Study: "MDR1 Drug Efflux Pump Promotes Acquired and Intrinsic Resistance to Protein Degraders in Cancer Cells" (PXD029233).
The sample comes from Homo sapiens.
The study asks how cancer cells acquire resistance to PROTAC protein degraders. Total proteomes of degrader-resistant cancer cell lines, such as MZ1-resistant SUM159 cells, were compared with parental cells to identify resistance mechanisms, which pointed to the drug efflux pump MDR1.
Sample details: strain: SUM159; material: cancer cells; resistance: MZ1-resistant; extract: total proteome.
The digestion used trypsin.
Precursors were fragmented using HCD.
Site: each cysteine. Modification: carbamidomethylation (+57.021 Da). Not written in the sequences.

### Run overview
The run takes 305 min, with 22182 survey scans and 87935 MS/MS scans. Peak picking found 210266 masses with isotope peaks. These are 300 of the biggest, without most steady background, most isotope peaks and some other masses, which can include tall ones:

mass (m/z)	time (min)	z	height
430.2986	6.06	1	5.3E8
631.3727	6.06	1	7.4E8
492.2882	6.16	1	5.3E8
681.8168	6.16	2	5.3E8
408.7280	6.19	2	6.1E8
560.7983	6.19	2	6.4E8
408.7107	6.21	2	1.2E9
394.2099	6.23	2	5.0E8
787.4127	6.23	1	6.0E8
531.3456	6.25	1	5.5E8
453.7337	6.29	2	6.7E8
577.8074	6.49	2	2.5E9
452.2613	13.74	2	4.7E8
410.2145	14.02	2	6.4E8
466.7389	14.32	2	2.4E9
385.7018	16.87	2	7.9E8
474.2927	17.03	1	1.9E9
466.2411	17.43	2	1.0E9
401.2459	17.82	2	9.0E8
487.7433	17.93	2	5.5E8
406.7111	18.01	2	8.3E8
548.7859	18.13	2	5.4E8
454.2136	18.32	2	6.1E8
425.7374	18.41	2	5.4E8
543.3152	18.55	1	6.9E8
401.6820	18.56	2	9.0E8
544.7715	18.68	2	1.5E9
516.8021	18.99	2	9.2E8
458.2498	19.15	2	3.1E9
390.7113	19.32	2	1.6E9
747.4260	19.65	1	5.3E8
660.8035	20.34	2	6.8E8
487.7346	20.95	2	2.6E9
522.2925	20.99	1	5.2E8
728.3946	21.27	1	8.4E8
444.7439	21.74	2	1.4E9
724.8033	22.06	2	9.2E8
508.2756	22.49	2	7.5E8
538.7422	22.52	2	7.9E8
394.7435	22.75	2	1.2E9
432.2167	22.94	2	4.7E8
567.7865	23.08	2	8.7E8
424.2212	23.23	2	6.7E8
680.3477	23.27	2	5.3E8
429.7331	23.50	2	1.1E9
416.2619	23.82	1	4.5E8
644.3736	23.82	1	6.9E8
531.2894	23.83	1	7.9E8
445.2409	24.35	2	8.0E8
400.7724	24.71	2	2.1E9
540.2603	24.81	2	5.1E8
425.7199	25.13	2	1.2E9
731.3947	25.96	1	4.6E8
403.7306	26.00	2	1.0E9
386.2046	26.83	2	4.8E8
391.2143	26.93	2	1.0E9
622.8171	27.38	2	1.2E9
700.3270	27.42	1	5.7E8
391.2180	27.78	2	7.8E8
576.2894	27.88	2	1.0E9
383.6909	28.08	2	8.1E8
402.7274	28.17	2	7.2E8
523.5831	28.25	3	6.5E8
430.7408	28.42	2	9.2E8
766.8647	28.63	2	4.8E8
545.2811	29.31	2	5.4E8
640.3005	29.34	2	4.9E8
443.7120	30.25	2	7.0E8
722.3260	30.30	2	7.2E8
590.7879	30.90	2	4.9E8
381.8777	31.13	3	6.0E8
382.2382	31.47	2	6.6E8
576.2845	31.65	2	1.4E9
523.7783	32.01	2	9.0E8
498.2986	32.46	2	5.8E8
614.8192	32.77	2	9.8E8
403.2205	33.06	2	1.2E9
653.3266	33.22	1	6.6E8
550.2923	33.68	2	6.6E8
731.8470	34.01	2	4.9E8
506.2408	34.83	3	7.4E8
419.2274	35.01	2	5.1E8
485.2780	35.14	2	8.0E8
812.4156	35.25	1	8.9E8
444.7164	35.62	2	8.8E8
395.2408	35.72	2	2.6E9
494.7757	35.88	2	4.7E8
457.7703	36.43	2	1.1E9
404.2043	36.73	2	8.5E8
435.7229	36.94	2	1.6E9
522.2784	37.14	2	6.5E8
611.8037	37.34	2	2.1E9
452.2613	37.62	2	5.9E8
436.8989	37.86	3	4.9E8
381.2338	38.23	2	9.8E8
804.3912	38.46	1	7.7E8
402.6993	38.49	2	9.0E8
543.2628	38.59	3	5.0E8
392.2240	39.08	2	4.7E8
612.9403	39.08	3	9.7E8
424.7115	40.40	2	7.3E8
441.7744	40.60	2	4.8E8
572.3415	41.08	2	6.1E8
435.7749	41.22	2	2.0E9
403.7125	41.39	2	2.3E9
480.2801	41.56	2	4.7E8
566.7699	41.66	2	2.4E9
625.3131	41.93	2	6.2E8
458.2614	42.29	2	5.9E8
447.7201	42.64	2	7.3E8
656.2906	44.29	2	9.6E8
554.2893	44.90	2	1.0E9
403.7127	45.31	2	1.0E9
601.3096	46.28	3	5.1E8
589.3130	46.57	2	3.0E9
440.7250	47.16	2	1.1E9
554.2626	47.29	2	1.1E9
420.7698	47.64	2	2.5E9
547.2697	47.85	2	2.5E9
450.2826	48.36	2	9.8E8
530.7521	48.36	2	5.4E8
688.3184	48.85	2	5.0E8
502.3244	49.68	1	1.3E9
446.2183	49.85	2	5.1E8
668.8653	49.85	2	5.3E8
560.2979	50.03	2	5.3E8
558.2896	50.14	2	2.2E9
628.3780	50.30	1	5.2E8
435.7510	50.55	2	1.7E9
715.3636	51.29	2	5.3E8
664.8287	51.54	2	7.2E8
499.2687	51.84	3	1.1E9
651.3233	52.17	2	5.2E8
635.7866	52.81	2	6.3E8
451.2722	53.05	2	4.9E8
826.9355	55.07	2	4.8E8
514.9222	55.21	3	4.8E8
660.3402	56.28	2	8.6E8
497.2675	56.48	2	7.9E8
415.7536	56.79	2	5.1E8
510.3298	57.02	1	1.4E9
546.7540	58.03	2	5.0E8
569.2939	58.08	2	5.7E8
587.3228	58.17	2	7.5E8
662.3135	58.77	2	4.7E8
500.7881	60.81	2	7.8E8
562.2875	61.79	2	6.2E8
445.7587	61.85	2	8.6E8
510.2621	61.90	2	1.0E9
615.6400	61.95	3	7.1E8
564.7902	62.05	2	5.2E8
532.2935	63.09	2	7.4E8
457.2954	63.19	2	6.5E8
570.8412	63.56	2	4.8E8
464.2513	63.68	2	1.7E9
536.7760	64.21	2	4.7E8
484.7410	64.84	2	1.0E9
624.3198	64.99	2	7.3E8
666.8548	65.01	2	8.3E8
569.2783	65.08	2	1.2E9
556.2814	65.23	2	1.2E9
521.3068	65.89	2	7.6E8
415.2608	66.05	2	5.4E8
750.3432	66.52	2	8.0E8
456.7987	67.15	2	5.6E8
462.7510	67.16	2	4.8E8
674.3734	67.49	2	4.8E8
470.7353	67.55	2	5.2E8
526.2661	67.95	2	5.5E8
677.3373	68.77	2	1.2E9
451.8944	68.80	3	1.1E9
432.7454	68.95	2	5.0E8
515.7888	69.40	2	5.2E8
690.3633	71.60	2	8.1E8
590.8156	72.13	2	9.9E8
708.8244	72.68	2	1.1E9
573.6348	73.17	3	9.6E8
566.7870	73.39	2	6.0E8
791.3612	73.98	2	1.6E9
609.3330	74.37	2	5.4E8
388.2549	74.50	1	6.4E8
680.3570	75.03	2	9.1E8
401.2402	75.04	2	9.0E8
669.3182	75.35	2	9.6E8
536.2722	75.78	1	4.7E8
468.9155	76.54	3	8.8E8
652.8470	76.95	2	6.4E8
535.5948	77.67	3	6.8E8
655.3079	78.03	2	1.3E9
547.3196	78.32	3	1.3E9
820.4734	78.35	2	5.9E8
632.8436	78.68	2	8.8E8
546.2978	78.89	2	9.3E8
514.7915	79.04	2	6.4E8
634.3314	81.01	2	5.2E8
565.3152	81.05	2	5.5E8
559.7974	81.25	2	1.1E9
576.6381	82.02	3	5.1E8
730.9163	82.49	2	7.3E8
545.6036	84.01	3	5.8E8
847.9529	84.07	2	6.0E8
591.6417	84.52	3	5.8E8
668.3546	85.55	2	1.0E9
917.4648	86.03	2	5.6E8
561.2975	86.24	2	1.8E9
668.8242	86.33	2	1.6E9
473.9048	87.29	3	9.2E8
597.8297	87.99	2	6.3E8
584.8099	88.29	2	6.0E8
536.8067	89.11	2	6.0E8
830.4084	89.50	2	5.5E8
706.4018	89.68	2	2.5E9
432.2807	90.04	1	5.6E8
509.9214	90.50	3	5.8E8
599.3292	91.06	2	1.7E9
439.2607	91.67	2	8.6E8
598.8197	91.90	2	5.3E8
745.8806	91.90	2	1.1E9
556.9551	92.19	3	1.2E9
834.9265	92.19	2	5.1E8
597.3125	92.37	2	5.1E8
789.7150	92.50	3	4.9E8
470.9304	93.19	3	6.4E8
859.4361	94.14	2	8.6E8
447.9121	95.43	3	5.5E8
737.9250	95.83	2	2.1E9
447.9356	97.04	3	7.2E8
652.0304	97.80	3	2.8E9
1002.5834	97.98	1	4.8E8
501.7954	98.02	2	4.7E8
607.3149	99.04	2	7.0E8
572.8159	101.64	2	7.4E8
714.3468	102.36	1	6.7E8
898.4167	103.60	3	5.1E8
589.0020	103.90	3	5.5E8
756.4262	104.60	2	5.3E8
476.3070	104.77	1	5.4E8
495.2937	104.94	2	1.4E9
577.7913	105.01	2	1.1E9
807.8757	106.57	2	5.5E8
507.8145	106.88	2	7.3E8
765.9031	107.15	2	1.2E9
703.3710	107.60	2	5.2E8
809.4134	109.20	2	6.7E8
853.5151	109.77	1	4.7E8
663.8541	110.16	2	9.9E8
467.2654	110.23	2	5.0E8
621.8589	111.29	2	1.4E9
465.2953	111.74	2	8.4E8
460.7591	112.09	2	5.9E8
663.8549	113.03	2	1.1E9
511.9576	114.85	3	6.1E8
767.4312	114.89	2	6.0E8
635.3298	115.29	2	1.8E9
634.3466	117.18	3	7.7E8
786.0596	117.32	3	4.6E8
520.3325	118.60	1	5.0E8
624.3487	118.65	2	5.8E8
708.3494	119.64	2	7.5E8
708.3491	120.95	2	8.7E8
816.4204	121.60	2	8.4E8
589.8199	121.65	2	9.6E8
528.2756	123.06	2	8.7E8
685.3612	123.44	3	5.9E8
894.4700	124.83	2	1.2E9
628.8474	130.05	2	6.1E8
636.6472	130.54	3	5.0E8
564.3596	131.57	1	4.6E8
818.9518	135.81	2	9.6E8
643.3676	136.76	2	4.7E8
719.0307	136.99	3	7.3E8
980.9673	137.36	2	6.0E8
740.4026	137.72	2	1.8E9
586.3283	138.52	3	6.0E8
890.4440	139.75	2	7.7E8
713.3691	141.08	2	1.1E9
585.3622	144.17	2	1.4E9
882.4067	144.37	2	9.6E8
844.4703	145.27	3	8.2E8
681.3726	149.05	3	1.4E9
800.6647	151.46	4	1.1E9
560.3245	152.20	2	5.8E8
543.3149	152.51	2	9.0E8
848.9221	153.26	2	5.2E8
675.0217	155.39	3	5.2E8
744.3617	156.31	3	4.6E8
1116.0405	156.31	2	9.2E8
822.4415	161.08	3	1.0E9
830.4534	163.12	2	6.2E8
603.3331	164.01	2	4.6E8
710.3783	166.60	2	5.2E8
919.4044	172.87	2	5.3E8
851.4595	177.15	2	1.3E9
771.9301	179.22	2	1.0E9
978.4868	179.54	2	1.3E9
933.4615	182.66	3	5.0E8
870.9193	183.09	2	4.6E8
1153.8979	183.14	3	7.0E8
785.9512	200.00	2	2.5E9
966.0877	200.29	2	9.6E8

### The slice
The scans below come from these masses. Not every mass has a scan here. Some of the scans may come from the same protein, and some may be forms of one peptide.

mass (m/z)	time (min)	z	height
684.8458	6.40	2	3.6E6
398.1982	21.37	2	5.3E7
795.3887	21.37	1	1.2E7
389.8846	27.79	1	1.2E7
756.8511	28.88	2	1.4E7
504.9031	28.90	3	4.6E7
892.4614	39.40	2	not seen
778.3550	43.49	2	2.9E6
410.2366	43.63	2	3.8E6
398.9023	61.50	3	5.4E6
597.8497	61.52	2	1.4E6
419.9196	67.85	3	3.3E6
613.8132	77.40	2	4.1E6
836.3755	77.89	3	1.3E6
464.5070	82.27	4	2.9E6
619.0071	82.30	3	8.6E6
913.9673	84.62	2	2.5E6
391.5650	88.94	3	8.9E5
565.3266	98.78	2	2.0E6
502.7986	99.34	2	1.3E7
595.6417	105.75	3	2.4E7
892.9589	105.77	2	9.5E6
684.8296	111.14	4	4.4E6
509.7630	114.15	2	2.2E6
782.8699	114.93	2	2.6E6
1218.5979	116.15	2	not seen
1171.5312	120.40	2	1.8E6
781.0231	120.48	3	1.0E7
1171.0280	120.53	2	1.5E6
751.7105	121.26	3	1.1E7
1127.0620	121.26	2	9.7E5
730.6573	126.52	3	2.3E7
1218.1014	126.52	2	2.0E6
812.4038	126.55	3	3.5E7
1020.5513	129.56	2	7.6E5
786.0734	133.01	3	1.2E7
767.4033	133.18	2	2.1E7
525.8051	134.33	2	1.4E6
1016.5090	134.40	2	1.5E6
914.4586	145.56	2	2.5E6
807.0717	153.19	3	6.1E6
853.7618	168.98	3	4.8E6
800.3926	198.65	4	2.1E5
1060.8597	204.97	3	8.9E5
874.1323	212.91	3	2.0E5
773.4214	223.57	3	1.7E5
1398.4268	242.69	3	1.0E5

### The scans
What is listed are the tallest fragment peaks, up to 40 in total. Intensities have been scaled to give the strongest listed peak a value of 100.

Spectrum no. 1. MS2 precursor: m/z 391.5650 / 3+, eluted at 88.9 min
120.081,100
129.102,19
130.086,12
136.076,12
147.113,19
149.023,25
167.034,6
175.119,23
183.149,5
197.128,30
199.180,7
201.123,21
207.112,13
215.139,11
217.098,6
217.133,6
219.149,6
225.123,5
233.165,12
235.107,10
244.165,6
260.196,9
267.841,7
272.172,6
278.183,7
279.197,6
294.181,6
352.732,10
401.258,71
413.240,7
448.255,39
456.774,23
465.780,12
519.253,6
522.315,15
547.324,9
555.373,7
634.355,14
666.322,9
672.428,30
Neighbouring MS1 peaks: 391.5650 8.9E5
Top hit: ELEPFLLRR (0.99)
Annotated peaks: immonium F (120.081) | y1 (175.119) | a2 (215.139) | b2-H2O (225.123) | y6+++ (267.841) | y4++ (279.197) | y5++ (352.732) | y6++ (401.258) | y7-H2O++ (456.774) | y7++ (465.780)

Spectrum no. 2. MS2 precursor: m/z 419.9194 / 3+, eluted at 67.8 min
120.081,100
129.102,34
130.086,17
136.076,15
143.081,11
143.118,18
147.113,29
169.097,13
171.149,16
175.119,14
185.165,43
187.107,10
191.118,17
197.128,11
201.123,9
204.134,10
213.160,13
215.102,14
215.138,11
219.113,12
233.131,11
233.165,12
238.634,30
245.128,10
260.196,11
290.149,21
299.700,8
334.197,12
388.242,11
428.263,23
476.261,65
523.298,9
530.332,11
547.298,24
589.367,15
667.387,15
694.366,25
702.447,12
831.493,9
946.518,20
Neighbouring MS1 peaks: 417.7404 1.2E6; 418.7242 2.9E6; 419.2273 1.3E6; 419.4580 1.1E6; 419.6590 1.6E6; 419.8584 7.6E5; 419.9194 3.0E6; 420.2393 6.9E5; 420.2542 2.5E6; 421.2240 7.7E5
Top hit: IVVDELSNLKK (0.99)
Annotated peaks: y1-H2O (129.102) | y1-NH3 (130.086) | y1 (147.113) | a2 (185.165) | b2 (213.160) | y9++ (523.298) | y5 (589.367) | y6 (702.447) | y7 (831.493) | y8 (946.518)
Another precursor seems to contribute: AAFAPFGR, charge 2, m/z 418.72; its peaks: b2 (143.081) | y1 (175.119) | b3 (290.149) | y4 (476.261) | y5 (547.298) | y6 (694.366)

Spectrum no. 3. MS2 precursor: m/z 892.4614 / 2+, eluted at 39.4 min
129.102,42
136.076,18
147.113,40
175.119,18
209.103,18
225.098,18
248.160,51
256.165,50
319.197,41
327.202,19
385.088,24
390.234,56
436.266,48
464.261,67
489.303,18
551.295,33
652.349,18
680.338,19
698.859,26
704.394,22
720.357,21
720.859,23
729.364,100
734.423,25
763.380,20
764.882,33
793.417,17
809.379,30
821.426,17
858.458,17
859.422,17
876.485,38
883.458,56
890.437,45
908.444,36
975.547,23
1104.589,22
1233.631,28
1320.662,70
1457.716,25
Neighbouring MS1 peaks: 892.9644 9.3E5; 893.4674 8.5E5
Top hit: AALAHSEEVTASQVAATK (0.99)
Annotated peaks: y1-H2O (129.102) | y1 (147.113) | AH internal (209.103) | HS internal (225.098) | y2 (248.160) | b3 (256.165) | y3 (319.197) | b4 (327.202) | y4 (390.234) | a5 (436.266) | b5 (464.261) | y5 (489.303) | b6 (551.295) | b7 (680.338) | y7 (704.394) | y14-H2O++ (720.357) | y14-H2O++ isotope (720.859) | y14++ (729.364) | y15++ (764.882) | b8 (809.379) | y16++ (821.426) | y9 (876.485) | precursor-H2O++ (883.458) | b9-H2O (890.437) | b9 (908.444) | y10 (975.547) | y11 (1104.589) | y12 (1233.631) | y13 (1320.662) | y14 (1457.716)

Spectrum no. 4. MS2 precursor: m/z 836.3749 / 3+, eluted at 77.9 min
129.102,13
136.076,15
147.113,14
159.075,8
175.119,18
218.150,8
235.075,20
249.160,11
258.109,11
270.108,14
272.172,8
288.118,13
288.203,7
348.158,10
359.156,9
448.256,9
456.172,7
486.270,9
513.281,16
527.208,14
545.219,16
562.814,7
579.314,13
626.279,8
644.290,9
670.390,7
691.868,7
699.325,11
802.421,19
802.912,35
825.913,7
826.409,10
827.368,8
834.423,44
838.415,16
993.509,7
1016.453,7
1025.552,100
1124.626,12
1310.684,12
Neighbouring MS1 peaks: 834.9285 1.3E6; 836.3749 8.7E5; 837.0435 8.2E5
Top hit: M[+15.9949]SLQTDEDEHSIEM[+15.9949]HLPYTAK (0.90)
Annotated peaks: y1-H2O (129.102) | immonium Y (136.076) | y1 (147.113) | y2 (218.150) | b2 (235.075) | b3 (348.158) | y5 (579.314) | y17++ (1016.453)

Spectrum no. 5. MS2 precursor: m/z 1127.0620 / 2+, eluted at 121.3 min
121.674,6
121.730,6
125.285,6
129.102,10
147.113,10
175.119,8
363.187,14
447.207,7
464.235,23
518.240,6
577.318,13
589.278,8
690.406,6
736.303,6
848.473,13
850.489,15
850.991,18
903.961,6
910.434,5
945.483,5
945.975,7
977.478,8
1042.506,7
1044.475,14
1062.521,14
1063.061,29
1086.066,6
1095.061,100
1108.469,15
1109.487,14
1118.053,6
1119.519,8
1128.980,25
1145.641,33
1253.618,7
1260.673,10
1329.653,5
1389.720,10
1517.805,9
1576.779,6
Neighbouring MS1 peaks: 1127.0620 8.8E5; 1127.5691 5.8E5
Top hit: LWM[+15.9949]AAM[+15.9949]KEDPTVSALLTSEK (0.99)
Annotated peaks: y1-H2O (129.102) | y1 (147.113) | y3 (363.187) | b3 (447.207) | y4 (464.235) | b4 (518.240) | y5 (577.318) | b5 (589.278) | y6 (690.406) | y8 (848.473) | y17++ (903.961) | y18-CH4SO++ (945.483) | b17++ (945.975) | y18++ (977.478) | b9-CH4SO (1044.475) | precursor-CH4SO++ (1095.061) | b9 (1108.469) | precursor-H2O++ (1118.053) | y11 (1145.641) | y12 (1260.673) | y13 (1389.720) | y14 (1517.805)

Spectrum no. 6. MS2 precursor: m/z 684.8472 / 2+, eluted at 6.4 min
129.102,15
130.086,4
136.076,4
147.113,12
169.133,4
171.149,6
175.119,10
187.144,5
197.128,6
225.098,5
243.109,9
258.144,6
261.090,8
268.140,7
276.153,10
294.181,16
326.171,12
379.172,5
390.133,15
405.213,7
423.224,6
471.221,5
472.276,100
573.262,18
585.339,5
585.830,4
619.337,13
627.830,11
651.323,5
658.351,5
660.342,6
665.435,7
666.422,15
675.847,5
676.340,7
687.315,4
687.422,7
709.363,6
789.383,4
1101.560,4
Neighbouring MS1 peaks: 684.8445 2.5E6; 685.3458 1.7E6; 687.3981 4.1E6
Top hit: [-17.0265]-QRQLAEGTAQQR (0.90)
Annotated peaks: y1 (175.119) | b2 (268.140) | b3-NH3 (379.172) | y6 (660.342) | precursor-H2O++ (675.847) | precursor-NH3++ (676.340) | b6 (709.363) | y7 (789.383) | y10 (1101.560)

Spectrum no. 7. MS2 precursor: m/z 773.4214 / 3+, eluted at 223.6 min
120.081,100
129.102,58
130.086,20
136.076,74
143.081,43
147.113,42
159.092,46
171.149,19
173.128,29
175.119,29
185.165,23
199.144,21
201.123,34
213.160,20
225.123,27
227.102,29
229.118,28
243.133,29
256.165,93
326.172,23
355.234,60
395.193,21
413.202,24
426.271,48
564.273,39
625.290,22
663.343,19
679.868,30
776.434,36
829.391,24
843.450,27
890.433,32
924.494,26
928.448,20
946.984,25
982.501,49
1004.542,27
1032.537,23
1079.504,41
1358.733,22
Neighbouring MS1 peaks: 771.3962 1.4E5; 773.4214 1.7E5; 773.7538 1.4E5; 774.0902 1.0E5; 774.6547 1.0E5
Top hit: [+43.0058]-VLVALYEEPEKPNSALDFLK (0.40)
Annotated peaks: immonium F (120.081) | y1-H2O (129.102) | y1-NH3 (130.086) | immonium Y (136.076) | b1 (143.081) | y1 (147.113) | LV-CO internal (185.165) | LD-CO internal (201.123) | LV internal (213.160) | EP internal (227.102) | LD internal (229.118) | b2 (256.165) | b3 (355.234) | b4 (426.271) | y12++ (679.868) | y16++ (946.984) | y17++ (982.501) | y9 (1004.542) | y12 (1358.733)

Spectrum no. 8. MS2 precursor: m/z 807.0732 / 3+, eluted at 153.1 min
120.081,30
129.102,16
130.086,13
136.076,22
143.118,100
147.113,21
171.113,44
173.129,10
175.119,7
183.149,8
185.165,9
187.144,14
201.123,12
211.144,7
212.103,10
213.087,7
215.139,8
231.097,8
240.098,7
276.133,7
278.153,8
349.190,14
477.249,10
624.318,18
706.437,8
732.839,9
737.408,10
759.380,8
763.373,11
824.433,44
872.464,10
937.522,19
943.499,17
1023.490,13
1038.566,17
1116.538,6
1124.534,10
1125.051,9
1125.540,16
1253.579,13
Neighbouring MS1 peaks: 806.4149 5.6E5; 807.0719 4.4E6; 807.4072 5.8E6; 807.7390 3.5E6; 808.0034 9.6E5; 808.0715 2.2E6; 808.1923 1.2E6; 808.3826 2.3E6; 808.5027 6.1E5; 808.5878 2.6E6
Top hit: AVTGYRDPYTEQTISLFQAMK (0.99)
Annotated peaks: immonium F (120.081) | y1-H2O (129.102) | y1-NH3 (130.086) | immonium Y (136.076) | a2 (143.118) | y1 (147.113) | b2 (171.113) | VT-CO internal (173.129) | TI-CO internal (187.144) | VT internal (201.123) | DP internal (213.087) | TI internal (215.139) | TE internal (231.097) | FQ internal (276.133) | y2 (278.153) | y3 (349.190) | y4 (477.249) | y5 (624.318) | b13-H2O++ (732.839) | y6 (737.408) | b7 (763.373) | y7 (824.433) | y8 (937.522) | b9 (1023.490) | y9 (1038.566) | y19-NH3++ (1116.538) | b10 (1124.534) | y19++ (1125.051) | b11 (1253.579)

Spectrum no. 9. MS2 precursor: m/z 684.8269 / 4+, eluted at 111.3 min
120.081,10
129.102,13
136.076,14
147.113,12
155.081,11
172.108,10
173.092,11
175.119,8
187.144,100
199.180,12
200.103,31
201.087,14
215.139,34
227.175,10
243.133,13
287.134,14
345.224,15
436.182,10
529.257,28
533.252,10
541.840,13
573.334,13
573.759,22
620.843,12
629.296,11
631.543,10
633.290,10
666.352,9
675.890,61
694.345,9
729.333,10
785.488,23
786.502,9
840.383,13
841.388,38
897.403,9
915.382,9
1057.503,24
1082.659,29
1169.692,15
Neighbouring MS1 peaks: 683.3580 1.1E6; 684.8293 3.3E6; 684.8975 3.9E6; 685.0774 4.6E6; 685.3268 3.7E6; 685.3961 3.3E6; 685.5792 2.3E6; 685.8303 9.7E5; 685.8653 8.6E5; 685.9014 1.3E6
Top hit: TLPN[+0.9840]GRDALDGPAAEAEPEHSFDGLR (0.40)
Annotated peaks: immonium F (120.081) | GP internal (155.081) | AE-CO internal (173.092) | y1 (175.119) | a2 (187.144) | AE internal (201.087) | b2 (215.139) | y3 (345.224) | y9++ (529.257) | y11++ (629.296) | y6 (694.345) | y13++ (729.333) | y24+++ (841.388) | y9 (1057.503)

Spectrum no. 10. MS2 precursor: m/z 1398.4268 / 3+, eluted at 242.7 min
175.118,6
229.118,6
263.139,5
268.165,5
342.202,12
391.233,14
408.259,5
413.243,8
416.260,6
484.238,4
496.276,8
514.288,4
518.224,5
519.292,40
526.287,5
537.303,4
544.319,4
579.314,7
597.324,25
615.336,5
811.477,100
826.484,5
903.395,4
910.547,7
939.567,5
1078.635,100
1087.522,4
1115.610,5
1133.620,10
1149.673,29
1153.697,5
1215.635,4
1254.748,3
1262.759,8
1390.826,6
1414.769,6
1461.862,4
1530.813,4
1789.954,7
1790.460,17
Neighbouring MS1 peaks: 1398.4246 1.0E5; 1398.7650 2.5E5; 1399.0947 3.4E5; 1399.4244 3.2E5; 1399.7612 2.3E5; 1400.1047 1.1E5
Top hit: DILATTPPPVQPPILTITCPTFGDWAQLAPAVPGLQGALR (0.90)
Annotated peaks: y1 (175.118) | b2 (229.118) | PAV internal (268.165) | b3 (342.202) | PPPV internal (391.233) | b4 (413.243) | y4 (416.260) | b5-H2O (496.276) | b5 (514.288) | PTFGD internal (518.224) | PPPVQ internal (519.292) | y5 (544.319) | b6-H2O (597.324) | b6 (615.336) | y8 (811.477) | y9 (910.547) | y11 (1078.635) | b11-H2O (1115.610) | b11 (1133.620) | y12 (1149.673) | y13 (1262.759) | y14 (1390.826) | y15 (1461.862) | y29++ (1530.813) | y34++ (1789.954) | y34++ isotope (1790.460)

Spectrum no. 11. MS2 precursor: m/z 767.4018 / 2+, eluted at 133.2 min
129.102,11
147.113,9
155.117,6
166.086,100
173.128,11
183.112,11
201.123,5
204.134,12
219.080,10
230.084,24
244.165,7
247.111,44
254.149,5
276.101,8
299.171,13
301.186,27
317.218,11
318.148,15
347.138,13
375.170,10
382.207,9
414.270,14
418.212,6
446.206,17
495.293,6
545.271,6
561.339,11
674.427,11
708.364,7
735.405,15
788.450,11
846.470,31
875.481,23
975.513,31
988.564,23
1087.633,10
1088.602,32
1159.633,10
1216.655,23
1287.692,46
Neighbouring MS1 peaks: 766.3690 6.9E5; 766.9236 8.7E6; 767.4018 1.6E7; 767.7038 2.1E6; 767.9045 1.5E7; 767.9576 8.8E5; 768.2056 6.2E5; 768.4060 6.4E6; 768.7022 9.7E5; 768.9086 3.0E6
Top hit: VM[+15.9949]AGALEGDLFIGPK (0.50) / VM[+15.9949]AGALEGDIFIGPK (0.50)
Annotated peaks (top candidate): y1-H2O (129.102) | y1 (147.113) | b2-CH4SO (183.112) | M[+15.9949]A internal (219.080) | y2 (244.165) | b2 (247.111) | b3-CH4SO (254.149) | M[+15.9949]AG internal (276.101) | y3 (301.186) | b3 (318.148) | M[+15.9949]AGA internal (347.138) | b4 (375.170) | b5-CH4SO (382.207) | y4 (414.270) | a5 (418.212) | b5 (446.206) | b6-CH4SO (495.293) | y5 (561.339) | y6 (674.427) | precursor-CH4SO++ (735.405) | y8 (846.470) | y9 (975.513) | y10 (1088.602) | y11 (1159.633) | y12 (1216.655) | y13 (1287.692)

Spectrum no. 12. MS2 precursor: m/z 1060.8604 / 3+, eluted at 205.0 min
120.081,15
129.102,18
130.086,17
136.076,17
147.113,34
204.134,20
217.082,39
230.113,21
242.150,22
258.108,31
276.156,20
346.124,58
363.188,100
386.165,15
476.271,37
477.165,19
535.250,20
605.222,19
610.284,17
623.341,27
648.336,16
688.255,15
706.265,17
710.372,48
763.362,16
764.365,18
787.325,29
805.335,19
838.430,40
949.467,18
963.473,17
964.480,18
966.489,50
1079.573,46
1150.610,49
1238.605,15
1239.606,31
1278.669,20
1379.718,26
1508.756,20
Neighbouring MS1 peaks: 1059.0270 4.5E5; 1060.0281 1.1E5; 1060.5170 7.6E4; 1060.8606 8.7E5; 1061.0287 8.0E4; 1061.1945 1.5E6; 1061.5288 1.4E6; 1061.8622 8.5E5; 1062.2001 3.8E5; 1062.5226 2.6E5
Top hit: SEEMQTVQQEQLLQETQALQQSFLSEK (0.90)
Annotated peaks: immonium F (120.081) | y1-H2O (129.102) | y1-NH3 (130.086) | y1 (147.113) | b2 (217.082) | QT internal (230.113) | QL internal (242.150) | QE internal (258.108) | y2 (276.156) | b3 (346.124) | y3 (363.188) | QQE internal (386.165) | y4 (476.271) | b4 (477.165) | b5 (605.222) | y5 (623.341) | b6-H2O (688.255) | b6 (706.265) | y6 (710.372) | b7-H2O (787.325) | b7 (805.335) | y7 (838.430) | y8-NH3 (949.467) | y8 (966.489) | y9 (1079.573) | y10 (1150.610) | y11 (1278.669) | y12 (1379.718) | y13 (1508.756)

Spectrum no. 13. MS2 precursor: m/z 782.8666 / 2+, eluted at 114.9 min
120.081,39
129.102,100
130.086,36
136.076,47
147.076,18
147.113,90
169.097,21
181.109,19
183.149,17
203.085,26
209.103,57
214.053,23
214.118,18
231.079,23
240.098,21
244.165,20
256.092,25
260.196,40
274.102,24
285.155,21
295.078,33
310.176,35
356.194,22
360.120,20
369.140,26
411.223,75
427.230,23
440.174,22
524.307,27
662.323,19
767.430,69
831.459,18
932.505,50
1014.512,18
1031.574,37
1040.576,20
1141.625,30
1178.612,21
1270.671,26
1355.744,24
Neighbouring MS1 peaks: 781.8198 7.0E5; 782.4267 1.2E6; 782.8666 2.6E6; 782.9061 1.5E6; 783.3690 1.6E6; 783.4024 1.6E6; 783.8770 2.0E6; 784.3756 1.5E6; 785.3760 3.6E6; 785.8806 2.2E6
Top hit: M[+15.9949]M[+15.9949]ETFQQLITYK (0.90)
Annotated peaks: immonium F (120.081) | y1-H2O (129.102) | y1-NH3 (130.086) | immonium Y (136.076) | y1 (147.113) | b2-CH4SO (231.079) | b2 (295.078) | y2 (310.176) | b3-CH4SO (360.120) | y3 (411.223) | y4 (524.307) | y8 (1040.576) | y9 (1141.625) | y10 (1270.671)
Another precursor seems to contribute: DASLM[+15.9949]VTNDGATILK, charge 2, m/z 782.90; its peaks: y2 (260.196) | b3 (274.102) | y8 (831.459) | y9 (932.505) | y10 (1031.574) | y11 (1178.612)

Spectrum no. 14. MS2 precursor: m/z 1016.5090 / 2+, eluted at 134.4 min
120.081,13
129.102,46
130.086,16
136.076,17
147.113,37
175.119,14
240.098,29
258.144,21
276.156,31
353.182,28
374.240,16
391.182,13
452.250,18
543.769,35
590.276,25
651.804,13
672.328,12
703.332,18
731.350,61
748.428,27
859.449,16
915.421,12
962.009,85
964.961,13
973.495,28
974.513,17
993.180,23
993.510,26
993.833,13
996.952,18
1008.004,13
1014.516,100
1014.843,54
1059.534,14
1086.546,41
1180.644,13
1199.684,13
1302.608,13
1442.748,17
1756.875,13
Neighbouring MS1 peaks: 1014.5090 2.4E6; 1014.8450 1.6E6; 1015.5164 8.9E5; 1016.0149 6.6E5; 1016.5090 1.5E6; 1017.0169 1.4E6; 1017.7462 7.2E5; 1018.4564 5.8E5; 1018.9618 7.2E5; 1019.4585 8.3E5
Top hit: SATVTRLEDLLQDAQDEK (0.90)
Annotated peaks: y1-H2O (129.102) | y1-NH3 (130.086) | y1 (147.113) | y2-H2O (258.144) | y2 (276.156) | y3 (391.182) | y5 (590.276) | b9 (973.495) | precursor-NH3++ (1008.004) | y9 (1059.534) | b13 (1442.748) | b16 (1756.875)

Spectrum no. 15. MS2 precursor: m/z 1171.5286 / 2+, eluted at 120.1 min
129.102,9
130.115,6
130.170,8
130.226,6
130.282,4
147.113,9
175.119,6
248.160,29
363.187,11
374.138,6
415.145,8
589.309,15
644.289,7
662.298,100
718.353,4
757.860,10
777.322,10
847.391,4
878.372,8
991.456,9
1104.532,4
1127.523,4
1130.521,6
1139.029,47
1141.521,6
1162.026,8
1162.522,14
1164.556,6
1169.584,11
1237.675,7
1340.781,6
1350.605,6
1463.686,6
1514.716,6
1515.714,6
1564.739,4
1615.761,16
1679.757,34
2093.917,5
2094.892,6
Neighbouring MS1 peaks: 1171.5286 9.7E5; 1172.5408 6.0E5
Top hit: RGLFDEEM[+15.9949]NEILTDPSDDTK isolated at M+1 (0.99)
Annotated peaks: y1-H2O (129.102) | y1 (147.113) | y2 (248.160) | y3 (363.187) | DPSD internal (415.145) | b5 (589.309) | y6-H2O (644.289) | y6 (662.298) | b6 (718.353) | y7 (777.322) | b7 (847.391) | y8 (878.372) | y9 (991.456) | y10 (1104.532) | precursor-CH4SO++ (1139.029) | precursor-H2O++ (1162.026) | precursor-NH3++ (1162.522) | b11 (1350.605) | b12 (1463.686) | b13 (1564.739) | b14-CH4SO (1615.761) | b14 (1679.757) | b18 (2093.917)

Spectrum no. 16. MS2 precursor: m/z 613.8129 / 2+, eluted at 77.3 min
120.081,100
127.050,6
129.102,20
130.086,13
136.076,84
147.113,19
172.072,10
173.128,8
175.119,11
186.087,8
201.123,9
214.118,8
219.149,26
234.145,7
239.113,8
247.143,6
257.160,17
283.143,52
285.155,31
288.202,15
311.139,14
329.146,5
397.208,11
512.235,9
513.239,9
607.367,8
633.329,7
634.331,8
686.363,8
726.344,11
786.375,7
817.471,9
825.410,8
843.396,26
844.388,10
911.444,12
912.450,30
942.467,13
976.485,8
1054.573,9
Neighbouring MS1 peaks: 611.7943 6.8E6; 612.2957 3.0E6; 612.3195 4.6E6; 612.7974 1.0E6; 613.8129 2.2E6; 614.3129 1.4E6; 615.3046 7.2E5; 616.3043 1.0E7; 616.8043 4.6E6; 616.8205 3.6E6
Top hit: [+43.0058]-AGLVGPEFHEK (0.80)
Annotated peaks: immonium F (120.081) | y1-H2O (129.102) | y1-NH3 (130.086) | y1 (147.113) | b2 (172.072) | a3 (257.160) | b3 (285.155) | y6 (786.375) | y7 (843.396) | y8 (942.467)

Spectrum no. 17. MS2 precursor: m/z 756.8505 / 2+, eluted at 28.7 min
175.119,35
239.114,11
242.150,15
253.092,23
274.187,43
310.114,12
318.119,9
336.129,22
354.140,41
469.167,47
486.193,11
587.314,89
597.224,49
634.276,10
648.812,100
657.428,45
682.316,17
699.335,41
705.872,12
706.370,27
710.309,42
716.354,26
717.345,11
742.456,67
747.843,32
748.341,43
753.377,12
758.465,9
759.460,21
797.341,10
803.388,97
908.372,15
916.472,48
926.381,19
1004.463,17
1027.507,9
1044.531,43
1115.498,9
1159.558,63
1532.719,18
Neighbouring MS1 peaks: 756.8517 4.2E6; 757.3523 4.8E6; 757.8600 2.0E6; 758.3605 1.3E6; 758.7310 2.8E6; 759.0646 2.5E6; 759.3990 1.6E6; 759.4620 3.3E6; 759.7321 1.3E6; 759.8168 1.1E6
Top hit: DTHDQLSEPSEVR (0.99)
Annotated peaks: y1 (175.119) | TH internal (239.114) | QL internal (242.150) | HD internal (253.092) | y2 (274.187) | b3-H2O (336.129) | b3 (354.140) | b4 (469.167) | y5 (587.314) | b5 (597.224) | y11++ (648.812) | a6 (682.316) | y12++ (699.335) | b6 (710.309) | y6 (716.354) | precursor-H2O++ (747.843) | precursor-NH3++ (748.341) | b7 (797.341) | y7 (803.388) | b8-H2O (908.372) | y8 (916.472) | b8 (926.381) | y9-NH3 (1027.507) | y9 (1044.531) | y10 (1159.558)

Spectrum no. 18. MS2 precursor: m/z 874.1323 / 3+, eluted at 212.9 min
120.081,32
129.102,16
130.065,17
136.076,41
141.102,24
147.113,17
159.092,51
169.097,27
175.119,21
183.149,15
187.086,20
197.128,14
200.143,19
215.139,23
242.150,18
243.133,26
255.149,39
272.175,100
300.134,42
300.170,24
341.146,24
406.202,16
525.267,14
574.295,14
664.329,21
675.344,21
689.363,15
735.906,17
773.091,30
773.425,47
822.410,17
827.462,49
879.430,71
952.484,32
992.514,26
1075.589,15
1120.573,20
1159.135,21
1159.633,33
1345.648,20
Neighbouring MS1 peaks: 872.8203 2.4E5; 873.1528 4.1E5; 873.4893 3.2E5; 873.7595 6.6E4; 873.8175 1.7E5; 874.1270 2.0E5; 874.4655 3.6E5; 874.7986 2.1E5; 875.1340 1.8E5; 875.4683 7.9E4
Top hit: ELYIDPSKVDNLLQLGFTAQEAR (0.90)
Annotated peaks: immonium F (120.081) | immonium Y (136.076) | y1 (175.119) | a2 (215.139) | b2 (243.133) | b3 (406.202) | y5 (574.295) | y6 (675.344) | y7 (822.410) | y8 (879.430) | y9 (992.514) | y10 (1120.573)

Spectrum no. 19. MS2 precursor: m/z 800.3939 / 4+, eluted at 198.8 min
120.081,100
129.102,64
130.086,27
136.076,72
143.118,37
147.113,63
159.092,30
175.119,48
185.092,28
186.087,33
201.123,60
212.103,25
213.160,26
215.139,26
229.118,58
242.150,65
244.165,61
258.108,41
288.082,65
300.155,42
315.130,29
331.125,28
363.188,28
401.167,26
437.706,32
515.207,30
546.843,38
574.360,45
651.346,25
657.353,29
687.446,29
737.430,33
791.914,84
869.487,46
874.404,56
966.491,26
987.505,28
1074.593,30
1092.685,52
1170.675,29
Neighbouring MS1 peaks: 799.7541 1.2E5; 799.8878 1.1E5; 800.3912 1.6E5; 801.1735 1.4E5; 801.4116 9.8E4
Top hit: SEEM[+15.9949]QTVQQEQLLQETQALQQSFLSEK isolated at M+2 (0.55)
Annotated peaks: immonium F (120.081) | y1-H2O (129.102) | y1-NH3 (130.086) | y1 (147.113) | y3 (363.188) | y8 (966.491) | y17-NH3++ (987.505)

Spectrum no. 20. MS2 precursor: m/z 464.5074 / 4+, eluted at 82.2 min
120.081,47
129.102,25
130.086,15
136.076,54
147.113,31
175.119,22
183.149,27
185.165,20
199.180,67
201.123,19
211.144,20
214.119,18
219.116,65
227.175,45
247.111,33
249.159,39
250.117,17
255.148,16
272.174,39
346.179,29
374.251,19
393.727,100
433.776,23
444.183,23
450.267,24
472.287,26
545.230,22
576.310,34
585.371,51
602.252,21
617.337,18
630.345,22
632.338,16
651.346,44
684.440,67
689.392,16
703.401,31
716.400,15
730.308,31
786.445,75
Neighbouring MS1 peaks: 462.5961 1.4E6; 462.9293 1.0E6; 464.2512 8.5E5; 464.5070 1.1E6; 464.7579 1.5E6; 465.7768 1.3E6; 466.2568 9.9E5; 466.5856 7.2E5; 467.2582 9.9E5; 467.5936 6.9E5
Top hit: RDDGTGQLLLPLSDARK (0.99)
Annotated peaks: y1-H2O (129.102) | y1-NH3 (130.086) | y1 (147.113) | y3 (374.251) | y7++ (393.727) | b4 (444.183) | y8++ (450.267) | b5 (545.230) | y5 (576.310) | b6 (602.252) | y6 (689.392) | b7 (730.308) | y7 (786.445)

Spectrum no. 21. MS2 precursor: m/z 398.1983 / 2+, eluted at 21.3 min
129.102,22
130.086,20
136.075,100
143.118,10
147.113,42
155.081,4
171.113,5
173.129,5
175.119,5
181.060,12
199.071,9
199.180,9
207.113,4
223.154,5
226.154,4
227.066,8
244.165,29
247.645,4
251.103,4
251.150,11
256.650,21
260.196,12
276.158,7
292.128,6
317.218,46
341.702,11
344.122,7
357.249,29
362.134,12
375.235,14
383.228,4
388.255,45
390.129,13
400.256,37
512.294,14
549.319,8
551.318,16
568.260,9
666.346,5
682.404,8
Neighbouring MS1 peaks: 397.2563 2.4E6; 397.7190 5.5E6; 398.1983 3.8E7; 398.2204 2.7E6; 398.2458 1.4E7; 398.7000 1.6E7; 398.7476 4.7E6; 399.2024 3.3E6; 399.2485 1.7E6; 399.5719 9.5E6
Top hit: EDYAGLK (0.99)
Annotated peaks: y1-H2O (129.102) | y1-NH3 (130.086) | immonium Y (136.075) | GL-CO internal (143.118) | y1 (147.113) | GL internal (171.113) | b2-H2O (227.066) | y2 (260.196) | YAG internal (292.128) | y3 (317.218) | y4 (388.255) | b3-H2O (390.129) | y5 (551.318) | y6 (666.346)

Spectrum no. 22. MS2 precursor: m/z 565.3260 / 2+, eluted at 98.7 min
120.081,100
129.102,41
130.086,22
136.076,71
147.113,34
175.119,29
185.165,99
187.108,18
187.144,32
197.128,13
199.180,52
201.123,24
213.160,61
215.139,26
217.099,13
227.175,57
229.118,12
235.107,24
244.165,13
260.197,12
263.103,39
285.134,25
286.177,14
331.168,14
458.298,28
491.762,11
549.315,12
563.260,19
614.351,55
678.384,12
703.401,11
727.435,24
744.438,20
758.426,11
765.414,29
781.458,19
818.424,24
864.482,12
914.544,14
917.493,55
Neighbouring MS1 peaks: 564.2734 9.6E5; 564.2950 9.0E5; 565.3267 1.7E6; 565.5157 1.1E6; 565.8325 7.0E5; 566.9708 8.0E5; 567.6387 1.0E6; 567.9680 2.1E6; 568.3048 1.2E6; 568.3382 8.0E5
Against scan 2, this peptide measures about 128.10 Da lighter. Shared peaks include that scan's b2 and y1. Moved by the same mass: that scan's y7 to 703.401 (y6 here), y8 to 818.424 (y7 here).
Top hit: IVVDELSNLK (0.99)
Annotated peaks: y1-H2O (129.102) | y1-NH3 (130.086) | y1 (147.113) | a2 (185.165) | b2 (213.160) | y2 (260.197) | y6 (703.401) | y7 (818.424) | y8 (917.493)
Another precursor seems to contribute: FDVSGYPTIK, charge 2, m/z 563.79; its peaks: b2 (263.103) | y4 (458.298) | y6 (678.384) | y7 (765.414) | y8 (864.482)

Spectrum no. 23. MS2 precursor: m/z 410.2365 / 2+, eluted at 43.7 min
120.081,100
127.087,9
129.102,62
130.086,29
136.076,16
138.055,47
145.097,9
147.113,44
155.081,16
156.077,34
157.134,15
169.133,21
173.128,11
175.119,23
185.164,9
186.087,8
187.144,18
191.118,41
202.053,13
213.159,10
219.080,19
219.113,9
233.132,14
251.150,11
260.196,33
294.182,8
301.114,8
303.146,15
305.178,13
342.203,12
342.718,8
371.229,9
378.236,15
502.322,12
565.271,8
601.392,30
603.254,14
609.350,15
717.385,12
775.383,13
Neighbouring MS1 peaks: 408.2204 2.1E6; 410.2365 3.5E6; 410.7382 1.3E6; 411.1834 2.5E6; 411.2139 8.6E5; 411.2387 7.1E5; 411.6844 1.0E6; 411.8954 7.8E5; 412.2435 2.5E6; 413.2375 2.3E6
Top hit: AM[+15.9949]VLELK (0.98)
Annotated peaks: y1-H2O (129.102) | y1-NH3 (130.086) | y1 (147.113) | b2-CH4SO (155.081) | b2 (219.080) | y2 (260.196) | VLE internal (342.203) | y3-H2O (371.229) | precursor-CH4SO++ (378.236) | y4 (502.322) | y5 (601.392)

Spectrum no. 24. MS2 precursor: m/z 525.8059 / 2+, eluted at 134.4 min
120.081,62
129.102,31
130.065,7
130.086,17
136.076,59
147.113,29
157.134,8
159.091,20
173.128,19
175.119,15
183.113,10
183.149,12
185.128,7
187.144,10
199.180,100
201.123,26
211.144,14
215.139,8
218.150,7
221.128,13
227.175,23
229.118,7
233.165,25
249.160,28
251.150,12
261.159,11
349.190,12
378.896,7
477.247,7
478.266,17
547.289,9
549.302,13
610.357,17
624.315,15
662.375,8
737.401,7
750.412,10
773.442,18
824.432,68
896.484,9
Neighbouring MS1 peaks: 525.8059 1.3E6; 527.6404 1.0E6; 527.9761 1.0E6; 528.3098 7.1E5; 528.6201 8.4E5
Top hit: LISLFQAMK (0.98)
Annotated peaks: immonium F (120.081) | y1-H2O (129.102) | y1-NH3 (130.086) | y1 (147.113) | IS-CO internal (173.128) | IS-H2O internal (183.113) | a2 (199.180) | IS internal (201.123) | b2 (227.175) | LF-CO internal (233.165) | LF internal (261.159) | y3 (349.190) | y4 (477.247) | y5 (624.315) | y6 (737.401) | y7 (824.432)

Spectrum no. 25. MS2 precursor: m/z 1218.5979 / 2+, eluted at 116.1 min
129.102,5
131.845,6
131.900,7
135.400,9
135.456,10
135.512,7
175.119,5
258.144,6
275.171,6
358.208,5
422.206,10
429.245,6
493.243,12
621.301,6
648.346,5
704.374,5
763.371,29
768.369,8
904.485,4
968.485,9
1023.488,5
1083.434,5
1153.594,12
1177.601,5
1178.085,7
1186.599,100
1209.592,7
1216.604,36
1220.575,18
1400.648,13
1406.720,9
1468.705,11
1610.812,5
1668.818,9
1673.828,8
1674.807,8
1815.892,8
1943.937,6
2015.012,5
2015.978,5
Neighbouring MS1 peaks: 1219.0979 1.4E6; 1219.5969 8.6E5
Top hit: AVTGYRDPYSGSTISLFQAM[+15.9949]QK (0.90)
Annotated peaks: y1-H2O (129.102) | y2-NH3 (258.144) | y2 (275.171) | y3-CH4SO (358.208) | y3 (422.206) | y4-CH4SO (429.245) | y4 (493.243) | y5 (621.301) | b6 (648.346) | y6-CH4SO (704.374) | b7 (763.371) | y6 (768.369) | y8-CH4SO (904.485) | y8 (968.485) | b9 (1023.488) | precursor-CH4SO++ (1186.599) | precursor-H2O++ (1209.592) | b14 (1468.705) | b16 (1668.818) | y15 (1673.828) | b17 (1815.892) | b18 (1943.937)

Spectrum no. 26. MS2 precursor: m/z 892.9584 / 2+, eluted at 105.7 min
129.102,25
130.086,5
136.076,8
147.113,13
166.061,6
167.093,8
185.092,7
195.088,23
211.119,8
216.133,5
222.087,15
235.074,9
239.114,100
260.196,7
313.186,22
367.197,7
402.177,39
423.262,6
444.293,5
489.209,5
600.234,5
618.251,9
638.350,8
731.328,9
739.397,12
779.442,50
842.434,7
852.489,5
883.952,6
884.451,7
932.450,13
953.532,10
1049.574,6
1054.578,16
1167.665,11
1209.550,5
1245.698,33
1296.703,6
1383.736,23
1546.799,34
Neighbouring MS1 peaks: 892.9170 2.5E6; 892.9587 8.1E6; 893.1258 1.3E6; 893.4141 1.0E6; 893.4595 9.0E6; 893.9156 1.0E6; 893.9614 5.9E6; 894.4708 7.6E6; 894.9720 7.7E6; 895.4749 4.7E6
Top hit: THYSELTTLTSQYIK (0.99)
Annotated peaks: y1-H2O (129.102) | y1-NH3 (130.086) | immonium Y (136.076) | y1 (147.113) | a2 (211.119) | b2 (239.114) | y2 (260.196) | b3 (402.177) | y3 (423.262) | b4 (489.209) | b5-H2O (600.234) | b5 (618.251) | y5 (638.350) | y6 (739.397) | y14++ (842.434) | y7 (852.489) | precursor-H2O++ (883.952) | precursor-NH3++ (884.451) | y8 (953.532) | y9 (1054.578) | y10 (1167.665) | y11 (1296.703) | y12 (1383.736) | y13 (1546.799)

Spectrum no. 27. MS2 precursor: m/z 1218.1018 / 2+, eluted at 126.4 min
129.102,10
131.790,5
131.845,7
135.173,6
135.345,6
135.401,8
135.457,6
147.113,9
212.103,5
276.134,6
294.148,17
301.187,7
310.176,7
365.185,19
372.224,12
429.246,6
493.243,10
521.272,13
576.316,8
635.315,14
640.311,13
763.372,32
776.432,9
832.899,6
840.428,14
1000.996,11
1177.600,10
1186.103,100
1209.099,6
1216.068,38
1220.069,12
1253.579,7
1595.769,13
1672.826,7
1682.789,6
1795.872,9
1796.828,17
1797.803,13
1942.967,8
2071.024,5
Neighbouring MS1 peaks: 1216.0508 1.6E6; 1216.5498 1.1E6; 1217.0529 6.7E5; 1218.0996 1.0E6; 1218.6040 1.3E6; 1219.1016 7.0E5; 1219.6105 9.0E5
Compared with scan 8, this peptide measures about 15.99 Da heavier. Recurring here: scan 8's b7, b11 and y1. Shifted by that mass: that scan's y2 to 294.148, y3 to 365.185, y4 to 493.243, y5 to 640.311, y7 to 840.428.
Top hit: AVTGYRDPYTEQTISLFQAM[+15.9949]K (0.90)
Annotated peaks: y1-H2O (129.102) | y1 (147.113) | y2 (294.148) | y3-CH4SO (301.187) | y3 (365.185) | y4-CH4SO (429.246) | y4 (493.243) | y5-CH4SO (576.316) | y5 (640.311) | b7 (763.372) | y7-CH4SO (776.432) | b15-H2O++ (832.899) | y7 (840.428) | precursor-CH4SO++ (1186.103) | precursor-H2O++ (1209.099) | b11 (1253.579) | b14 (1595.769) | y14 (1672.826) | b15 (1682.789) | b16 (1795.872) | b17 (1942.967) | b18 (2071.024)

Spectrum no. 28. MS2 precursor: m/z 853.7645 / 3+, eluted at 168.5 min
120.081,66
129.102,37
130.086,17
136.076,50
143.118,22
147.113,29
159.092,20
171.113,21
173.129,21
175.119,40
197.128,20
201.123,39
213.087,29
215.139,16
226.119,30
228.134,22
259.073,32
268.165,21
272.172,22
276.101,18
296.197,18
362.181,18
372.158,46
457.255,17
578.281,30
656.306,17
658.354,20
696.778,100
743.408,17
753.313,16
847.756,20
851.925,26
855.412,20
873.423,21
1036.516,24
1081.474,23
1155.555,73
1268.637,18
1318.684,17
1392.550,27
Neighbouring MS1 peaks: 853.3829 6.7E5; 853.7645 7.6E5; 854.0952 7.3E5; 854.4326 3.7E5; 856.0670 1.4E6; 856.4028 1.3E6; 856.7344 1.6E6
Top hit: QM[+15.9949]LVNAFTEQILPHFSTEGPQR (0.90)
Annotated peaks: immonium F (120.081) | y1 (175.119) | b2-NH3 (259.073) | b2 (276.101) | b3-NH3 (372.158) | y4 (457.255) | y10++ (578.281) | b6-NH3 (656.306) | precursor-H2O+++ (847.756) | y18++ (1036.516) | y10 (1155.555) | y11 (1268.637)

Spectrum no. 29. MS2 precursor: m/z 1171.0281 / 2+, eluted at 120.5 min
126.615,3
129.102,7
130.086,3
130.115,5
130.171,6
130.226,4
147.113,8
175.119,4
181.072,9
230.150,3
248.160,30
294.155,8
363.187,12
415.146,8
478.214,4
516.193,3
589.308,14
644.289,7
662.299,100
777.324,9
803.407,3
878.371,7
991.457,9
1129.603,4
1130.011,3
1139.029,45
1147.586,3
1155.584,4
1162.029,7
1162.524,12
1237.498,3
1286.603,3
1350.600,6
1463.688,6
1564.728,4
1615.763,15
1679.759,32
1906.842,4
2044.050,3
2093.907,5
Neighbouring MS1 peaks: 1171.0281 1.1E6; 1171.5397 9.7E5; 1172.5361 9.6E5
Top hit: RGLFDEEM[+15.9949]NEILTDPSDDTK (0.99)
Annotated peaks: y1-H2O (129.102) | y1-NH3 (130.086) | y1 (147.113) | y2-H2O (230.150) | y2 (248.160) | y3 (363.187) | DPSD internal (415.146) | y4 (478.214) | PSDDT internal (516.193) | b5 (589.308) | y6-H2O (644.289) | y6 (662.299) | y7 (777.324) | y8 (878.371) | y9 (991.457) | precursor-CH4SO++ (1139.029) | precursor-H2O++ (1162.029) | precursor-NH3++ (1162.524) | b11-CH4SO (1286.603) | b11 (1350.600) | b12 (1463.688) | b13 (1564.728) | b14-CH4SO (1615.763) | b14 (1679.759) | b18 (2093.907)

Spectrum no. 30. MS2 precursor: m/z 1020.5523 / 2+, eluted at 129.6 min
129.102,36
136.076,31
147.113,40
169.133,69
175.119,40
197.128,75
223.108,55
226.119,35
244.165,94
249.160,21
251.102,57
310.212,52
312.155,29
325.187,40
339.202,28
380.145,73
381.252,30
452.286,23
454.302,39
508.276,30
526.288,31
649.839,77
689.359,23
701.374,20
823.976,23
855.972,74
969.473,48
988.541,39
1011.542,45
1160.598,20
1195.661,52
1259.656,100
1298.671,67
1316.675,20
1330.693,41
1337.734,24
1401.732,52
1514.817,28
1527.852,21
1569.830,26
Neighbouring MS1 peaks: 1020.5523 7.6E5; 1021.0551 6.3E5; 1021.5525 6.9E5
Top hit: ESLPVIAAPSM[+15.9949]WTRPQIK (0.90)
Annotated peaks: y1-H2O (129.102) | y1 (147.113) | LPV internal (310.212) | b3-H2O (312.155) | PQI internal (339.202) | PVIA internal (381.252) | PVIAA internal (452.286) | b5-H2O (508.276) | b5 (526.288) | y12++ (701.374) | y15-CH4SO++ (823.976) | y15++ (855.972) | precursor-H2O++ (1011.542) | y10-CH4SO (1195.661) | y10 (1259.656) | y11 (1330.693) | y12-CH4SO (1337.734) | y12 (1401.732) | y13 (1514.817)

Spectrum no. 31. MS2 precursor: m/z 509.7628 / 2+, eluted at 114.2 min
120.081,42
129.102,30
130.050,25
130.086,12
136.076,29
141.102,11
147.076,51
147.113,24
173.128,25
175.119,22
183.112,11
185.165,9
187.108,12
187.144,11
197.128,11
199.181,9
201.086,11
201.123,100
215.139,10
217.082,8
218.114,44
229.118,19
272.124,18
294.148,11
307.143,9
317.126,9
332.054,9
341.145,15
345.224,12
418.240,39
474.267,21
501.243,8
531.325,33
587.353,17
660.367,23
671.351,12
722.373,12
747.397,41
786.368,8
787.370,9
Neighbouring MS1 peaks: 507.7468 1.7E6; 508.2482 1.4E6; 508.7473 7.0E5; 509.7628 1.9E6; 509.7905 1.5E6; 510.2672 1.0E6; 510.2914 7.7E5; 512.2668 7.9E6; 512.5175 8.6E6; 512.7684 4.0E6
Top hit: [+43.0058]-DLSELGSVR (0.75)
Annotated peaks: y1 (175.119) | b2 (272.124) | b3-H2O (341.145) | y4 (418.240) | precursor-NH3++ (501.243) | y5 (531.325) | y6 (660.367) | y7 (747.397)

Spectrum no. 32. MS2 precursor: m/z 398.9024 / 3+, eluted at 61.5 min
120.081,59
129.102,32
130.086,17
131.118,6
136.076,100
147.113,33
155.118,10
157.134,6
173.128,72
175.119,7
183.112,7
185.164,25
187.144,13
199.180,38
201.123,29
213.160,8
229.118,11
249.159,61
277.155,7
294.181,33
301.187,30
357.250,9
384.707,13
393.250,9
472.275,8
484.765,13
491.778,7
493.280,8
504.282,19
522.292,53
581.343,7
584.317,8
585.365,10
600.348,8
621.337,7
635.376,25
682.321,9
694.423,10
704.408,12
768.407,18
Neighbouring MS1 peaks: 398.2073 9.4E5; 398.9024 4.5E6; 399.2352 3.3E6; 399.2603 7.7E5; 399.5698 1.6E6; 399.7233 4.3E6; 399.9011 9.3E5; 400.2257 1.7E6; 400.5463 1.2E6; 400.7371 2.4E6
Against scan 24, this peptide measures about 144.09 Da heavier. The peaks in common include scan 24's y1. Moved by the same mass: scan 24's y3 to 493.280 (y4 here), y4 to 621.337 (y5 here), y5 to 768.407 (y6 here).
Top hit: LISLFQAM[+15.9949]KK (0.99)
Annotated peaks: immonium F (120.081) | y1-H2O (129.102) | y1-NH3 (130.086) | y1 (147.113) | a2 (199.180) | y6++ (384.707) | y8++ (484.765) | y4 (493.280) | y5 (621.337) | y6-CH4SO (704.408) | y6 (768.407)

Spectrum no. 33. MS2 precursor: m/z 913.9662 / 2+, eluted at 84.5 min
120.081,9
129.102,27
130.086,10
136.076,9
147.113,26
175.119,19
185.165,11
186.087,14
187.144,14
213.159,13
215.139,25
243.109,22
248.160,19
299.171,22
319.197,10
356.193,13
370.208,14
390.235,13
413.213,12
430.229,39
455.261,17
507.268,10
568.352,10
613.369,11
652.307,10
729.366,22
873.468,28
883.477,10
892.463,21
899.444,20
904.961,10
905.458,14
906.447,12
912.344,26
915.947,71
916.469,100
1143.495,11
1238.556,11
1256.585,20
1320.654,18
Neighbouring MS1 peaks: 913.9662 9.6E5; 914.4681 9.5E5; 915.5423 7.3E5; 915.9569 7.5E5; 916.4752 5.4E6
Top hit: [+43.0058]-AALAHSEEVTASQVAATK (0.40)
Annotated peaks: y1-H2O (129.102) | y1-NH3 (130.086) | y1 (147.113) | b2 (186.087) | y2 (248.160) | b3 (299.171) | y3 (319.197) | b4 (370.208) | y4 (390.235) | y9-NH3++ (430.229) | b5 (507.268) | y14++ (729.366) | precursor-H2O++ (904.961) | precursor-NH3++ (905.458) | y13 (1320.654)

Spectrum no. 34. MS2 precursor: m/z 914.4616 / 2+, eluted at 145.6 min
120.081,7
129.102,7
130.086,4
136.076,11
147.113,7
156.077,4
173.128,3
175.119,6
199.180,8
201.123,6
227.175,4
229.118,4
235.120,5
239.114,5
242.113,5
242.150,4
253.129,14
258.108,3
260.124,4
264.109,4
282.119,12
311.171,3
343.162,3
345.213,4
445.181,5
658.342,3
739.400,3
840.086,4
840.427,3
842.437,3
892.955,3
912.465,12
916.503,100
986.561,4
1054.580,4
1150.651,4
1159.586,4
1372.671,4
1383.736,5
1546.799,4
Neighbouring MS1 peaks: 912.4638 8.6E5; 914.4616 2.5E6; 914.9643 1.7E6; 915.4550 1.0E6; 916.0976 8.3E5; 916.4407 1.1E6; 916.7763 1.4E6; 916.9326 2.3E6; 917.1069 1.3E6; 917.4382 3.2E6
Top hit: [+43.0058]-THYSELTTLTSQYIK (0.40)
Annotated peaks: y1-H2O (129.102) | y1-NH3 (130.086) | immonium Y (136.076) | y1 (147.113) | b2-H2O (264.109) | b2 (282.119) | b3 (445.181) | y6 (739.400) | y14++ (842.437) | y9 (1054.580) | y12 (1383.736) | y13 (1546.799)

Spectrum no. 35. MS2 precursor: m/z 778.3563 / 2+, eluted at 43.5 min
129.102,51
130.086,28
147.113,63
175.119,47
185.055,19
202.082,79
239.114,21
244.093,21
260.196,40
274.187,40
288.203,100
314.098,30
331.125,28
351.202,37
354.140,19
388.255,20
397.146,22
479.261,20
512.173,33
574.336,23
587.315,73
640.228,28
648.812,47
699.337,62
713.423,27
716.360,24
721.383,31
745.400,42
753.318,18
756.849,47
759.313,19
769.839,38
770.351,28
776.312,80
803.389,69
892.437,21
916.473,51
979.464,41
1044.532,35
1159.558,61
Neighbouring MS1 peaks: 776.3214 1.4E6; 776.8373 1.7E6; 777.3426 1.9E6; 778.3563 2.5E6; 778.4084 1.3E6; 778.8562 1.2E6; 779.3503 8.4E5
Relative to scan 17, this peptide measures about 43.01 Da heavier. Recurring here: that scan's y5, y6, y7, y8, y9, y10, y11++ and y12++. Moved by the same mass: that scan's b3 to 397.146, b4 to 512.173, b5 to 640.228, b6 to 753.318.
Top hit: [+43.0058]-DTHDQLSEPSEVR (0.85)
Annotated peaks: y1 (175.119) | TH internal (239.114) | DQ internal (244.093) | y2 (274.187) | THD internal (354.140) | b3 (397.146) | b4 (512.173) | y5 (587.315) | b5 (640.228) | y11++ (648.812) | y12++ (699.337) | y6 (716.360) | b6 (753.318) | precursor-NH3++ (769.839) | y7 (803.389) | y8 (916.473) | y9 (1044.532) | y10 (1159.558)

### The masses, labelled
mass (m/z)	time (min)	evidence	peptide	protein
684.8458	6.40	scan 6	[-17.0265]-QRQLAEGTAQQR	PLEC
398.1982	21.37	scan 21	EDYAGLK	GSTO1
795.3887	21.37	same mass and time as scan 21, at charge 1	EDYAGLK	GSTO1
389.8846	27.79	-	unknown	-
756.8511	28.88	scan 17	DTHDQLSEPSEVR	PLEC
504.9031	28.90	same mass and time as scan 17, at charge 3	DTHDQLSEPSEVR	PLEC
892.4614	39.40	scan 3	AALAHSEEVTASQVAATK	PLEC
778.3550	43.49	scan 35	[+43.0058]-DTHDQLSEPSEVR	PLEC
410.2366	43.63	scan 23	AM[+15.9949]VLELK	NUB1
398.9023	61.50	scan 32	LISLFQAM[+15.9949]KK	PLEC
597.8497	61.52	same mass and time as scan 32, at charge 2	LISLFQAM[+15.9949]KK	PLEC
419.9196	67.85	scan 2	IVVDELSNLKK	ASDURF
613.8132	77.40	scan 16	[+43.0058]-AGLVGPEFHEK (uncertain)	PLEC, if the peptide is right
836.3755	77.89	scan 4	M[+15.9949]SLQTDEDEHSIEM[+15.9949]HLPYTAK	MEMO1
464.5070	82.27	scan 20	RDDGTGQLLLPLSDARK	PLEC
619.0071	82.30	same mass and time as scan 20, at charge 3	RDDGTGQLLLPLSDARK	PLEC
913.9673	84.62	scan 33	[+43.0058]-AALAHSEEVTASQVAATK (only a guess)	PLEC, if the peptide is right
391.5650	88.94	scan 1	ELEPFLLRR	CHD1
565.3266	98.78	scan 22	IVVDELSNLK	ASDURF
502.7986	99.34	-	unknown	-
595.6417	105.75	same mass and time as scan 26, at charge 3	THYSELTTLTSQYIK	PLEC
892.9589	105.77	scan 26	THYSELTTLTSQYIK	PLEC
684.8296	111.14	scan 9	TLPN[+0.9840]GRDALDGPAAEAEPEHSFDGLR (only a guess)	PLEC, if the peptide is right
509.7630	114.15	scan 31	[+43.0058]-DLSELGSVR (uncertain)	PLEC, if the peptide is right
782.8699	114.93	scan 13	M[+15.9949]M[+15.9949]ETFQQLITYK	UBE3A
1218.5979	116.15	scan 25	AVTGYRDPYSGSTISLFQAM[+15.9949]QK	PLEC
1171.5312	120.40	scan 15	RGLFDEEM[+15.9949]NEILTDPSDDTK isolated at M+1	PLEC
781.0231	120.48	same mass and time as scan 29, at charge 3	RGLFDEEM[+15.9949]NEILTDPSDDTK	PLEC
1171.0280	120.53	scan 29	RGLFDEEM[+15.9949]NEILTDPSDDTK	PLEC
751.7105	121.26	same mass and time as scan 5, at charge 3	LWM[+15.9949]AAM[+15.9949]KEDPTVSALLTSEK	GSTO1
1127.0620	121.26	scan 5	LWM[+15.9949]AAM[+15.9949]KEDPTVSALLTSEK	GSTO1
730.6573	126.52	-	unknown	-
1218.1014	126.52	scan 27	AVTGYRDPYTEQTISLFQAM[+15.9949]K	PLEC
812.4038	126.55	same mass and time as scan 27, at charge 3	AVTGYRDPYTEQTISLFQAM[+15.9949]K	PLEC
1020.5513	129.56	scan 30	ESLPVIAAPSM[+15.9949]WTRPQIK	ACBD3
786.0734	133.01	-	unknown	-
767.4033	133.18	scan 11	VM[+15.9949]AGALEGDLFIGPK (I or L uncertain)	ACTR1A (or a close relative)
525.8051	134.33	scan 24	LISLFQAMK	PLEC
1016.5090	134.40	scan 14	SATVTRLEDLLQDAQDEK	PLEC
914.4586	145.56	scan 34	[+43.0058]-THYSELTTLTSQYIK (only a guess)	PLEC, if the peptide is right
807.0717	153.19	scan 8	AVTGYRDPYTEQTISLFQAMK	PLEC
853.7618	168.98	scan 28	QM[+15.9949]LVNAFTEQILPHFSTEGPQR	TP53I3
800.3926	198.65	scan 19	SEEM[+15.9949]QTVQQEQLLQETQALQQSFLSEK isolated at M+2 (uncertain)	PLEC, if the peptide is right
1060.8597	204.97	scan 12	SEEMQTVQQEQLLQETQALQQSFLSEK	PLEC
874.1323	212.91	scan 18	ELYIDPSKVDNLLQLGFTAQEAR	NUB1
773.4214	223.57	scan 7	[+43.0058]-VLVALYEEPEKPNSALDFLK (only a guess)	MYCBP, if the peptide is right
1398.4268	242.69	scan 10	DILATTPPPVQPPILTITCPTFGDWAQLAPAVPGLQGALR	MAP1S

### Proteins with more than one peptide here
- Scans 2 and 22: 2 peptides of ASNSD1 upstream open reading frame protein (ASDURF, L0R819). These scans cover residues 36-46 of its 96 residues.
- Scans 3, 6, 8, 12, 14, 15, 17, 20, 24, 25, 26, 27, 29, 32 and 35: 12 peptides of Plectin (PLEC, Q15149). These scans cover residues 891-908, 1458-1472, 1834-1845, 2610-2636, 2744-2761, 3569-3590, 3904-3924, 3969-3981, 4003-4019, 4159-4168 and 4206-4225 of its 4684 residues. Scans 9, 16, 19, 31, 33 and 34 may belong here too.
- Scans 5 and 21: 2 peptides of Glutathione S-transferase omega-1 (GSTO1, P78417). These scans cover residues 137-143 and 201-220 of its 241 residues.
- Scans 18 and 23: 2 peptides of NEDD8 ultimate buster 1 (NUB1, Q9Y5A7). These scans cover residues 153-159 and 372-394 of its 615 residues.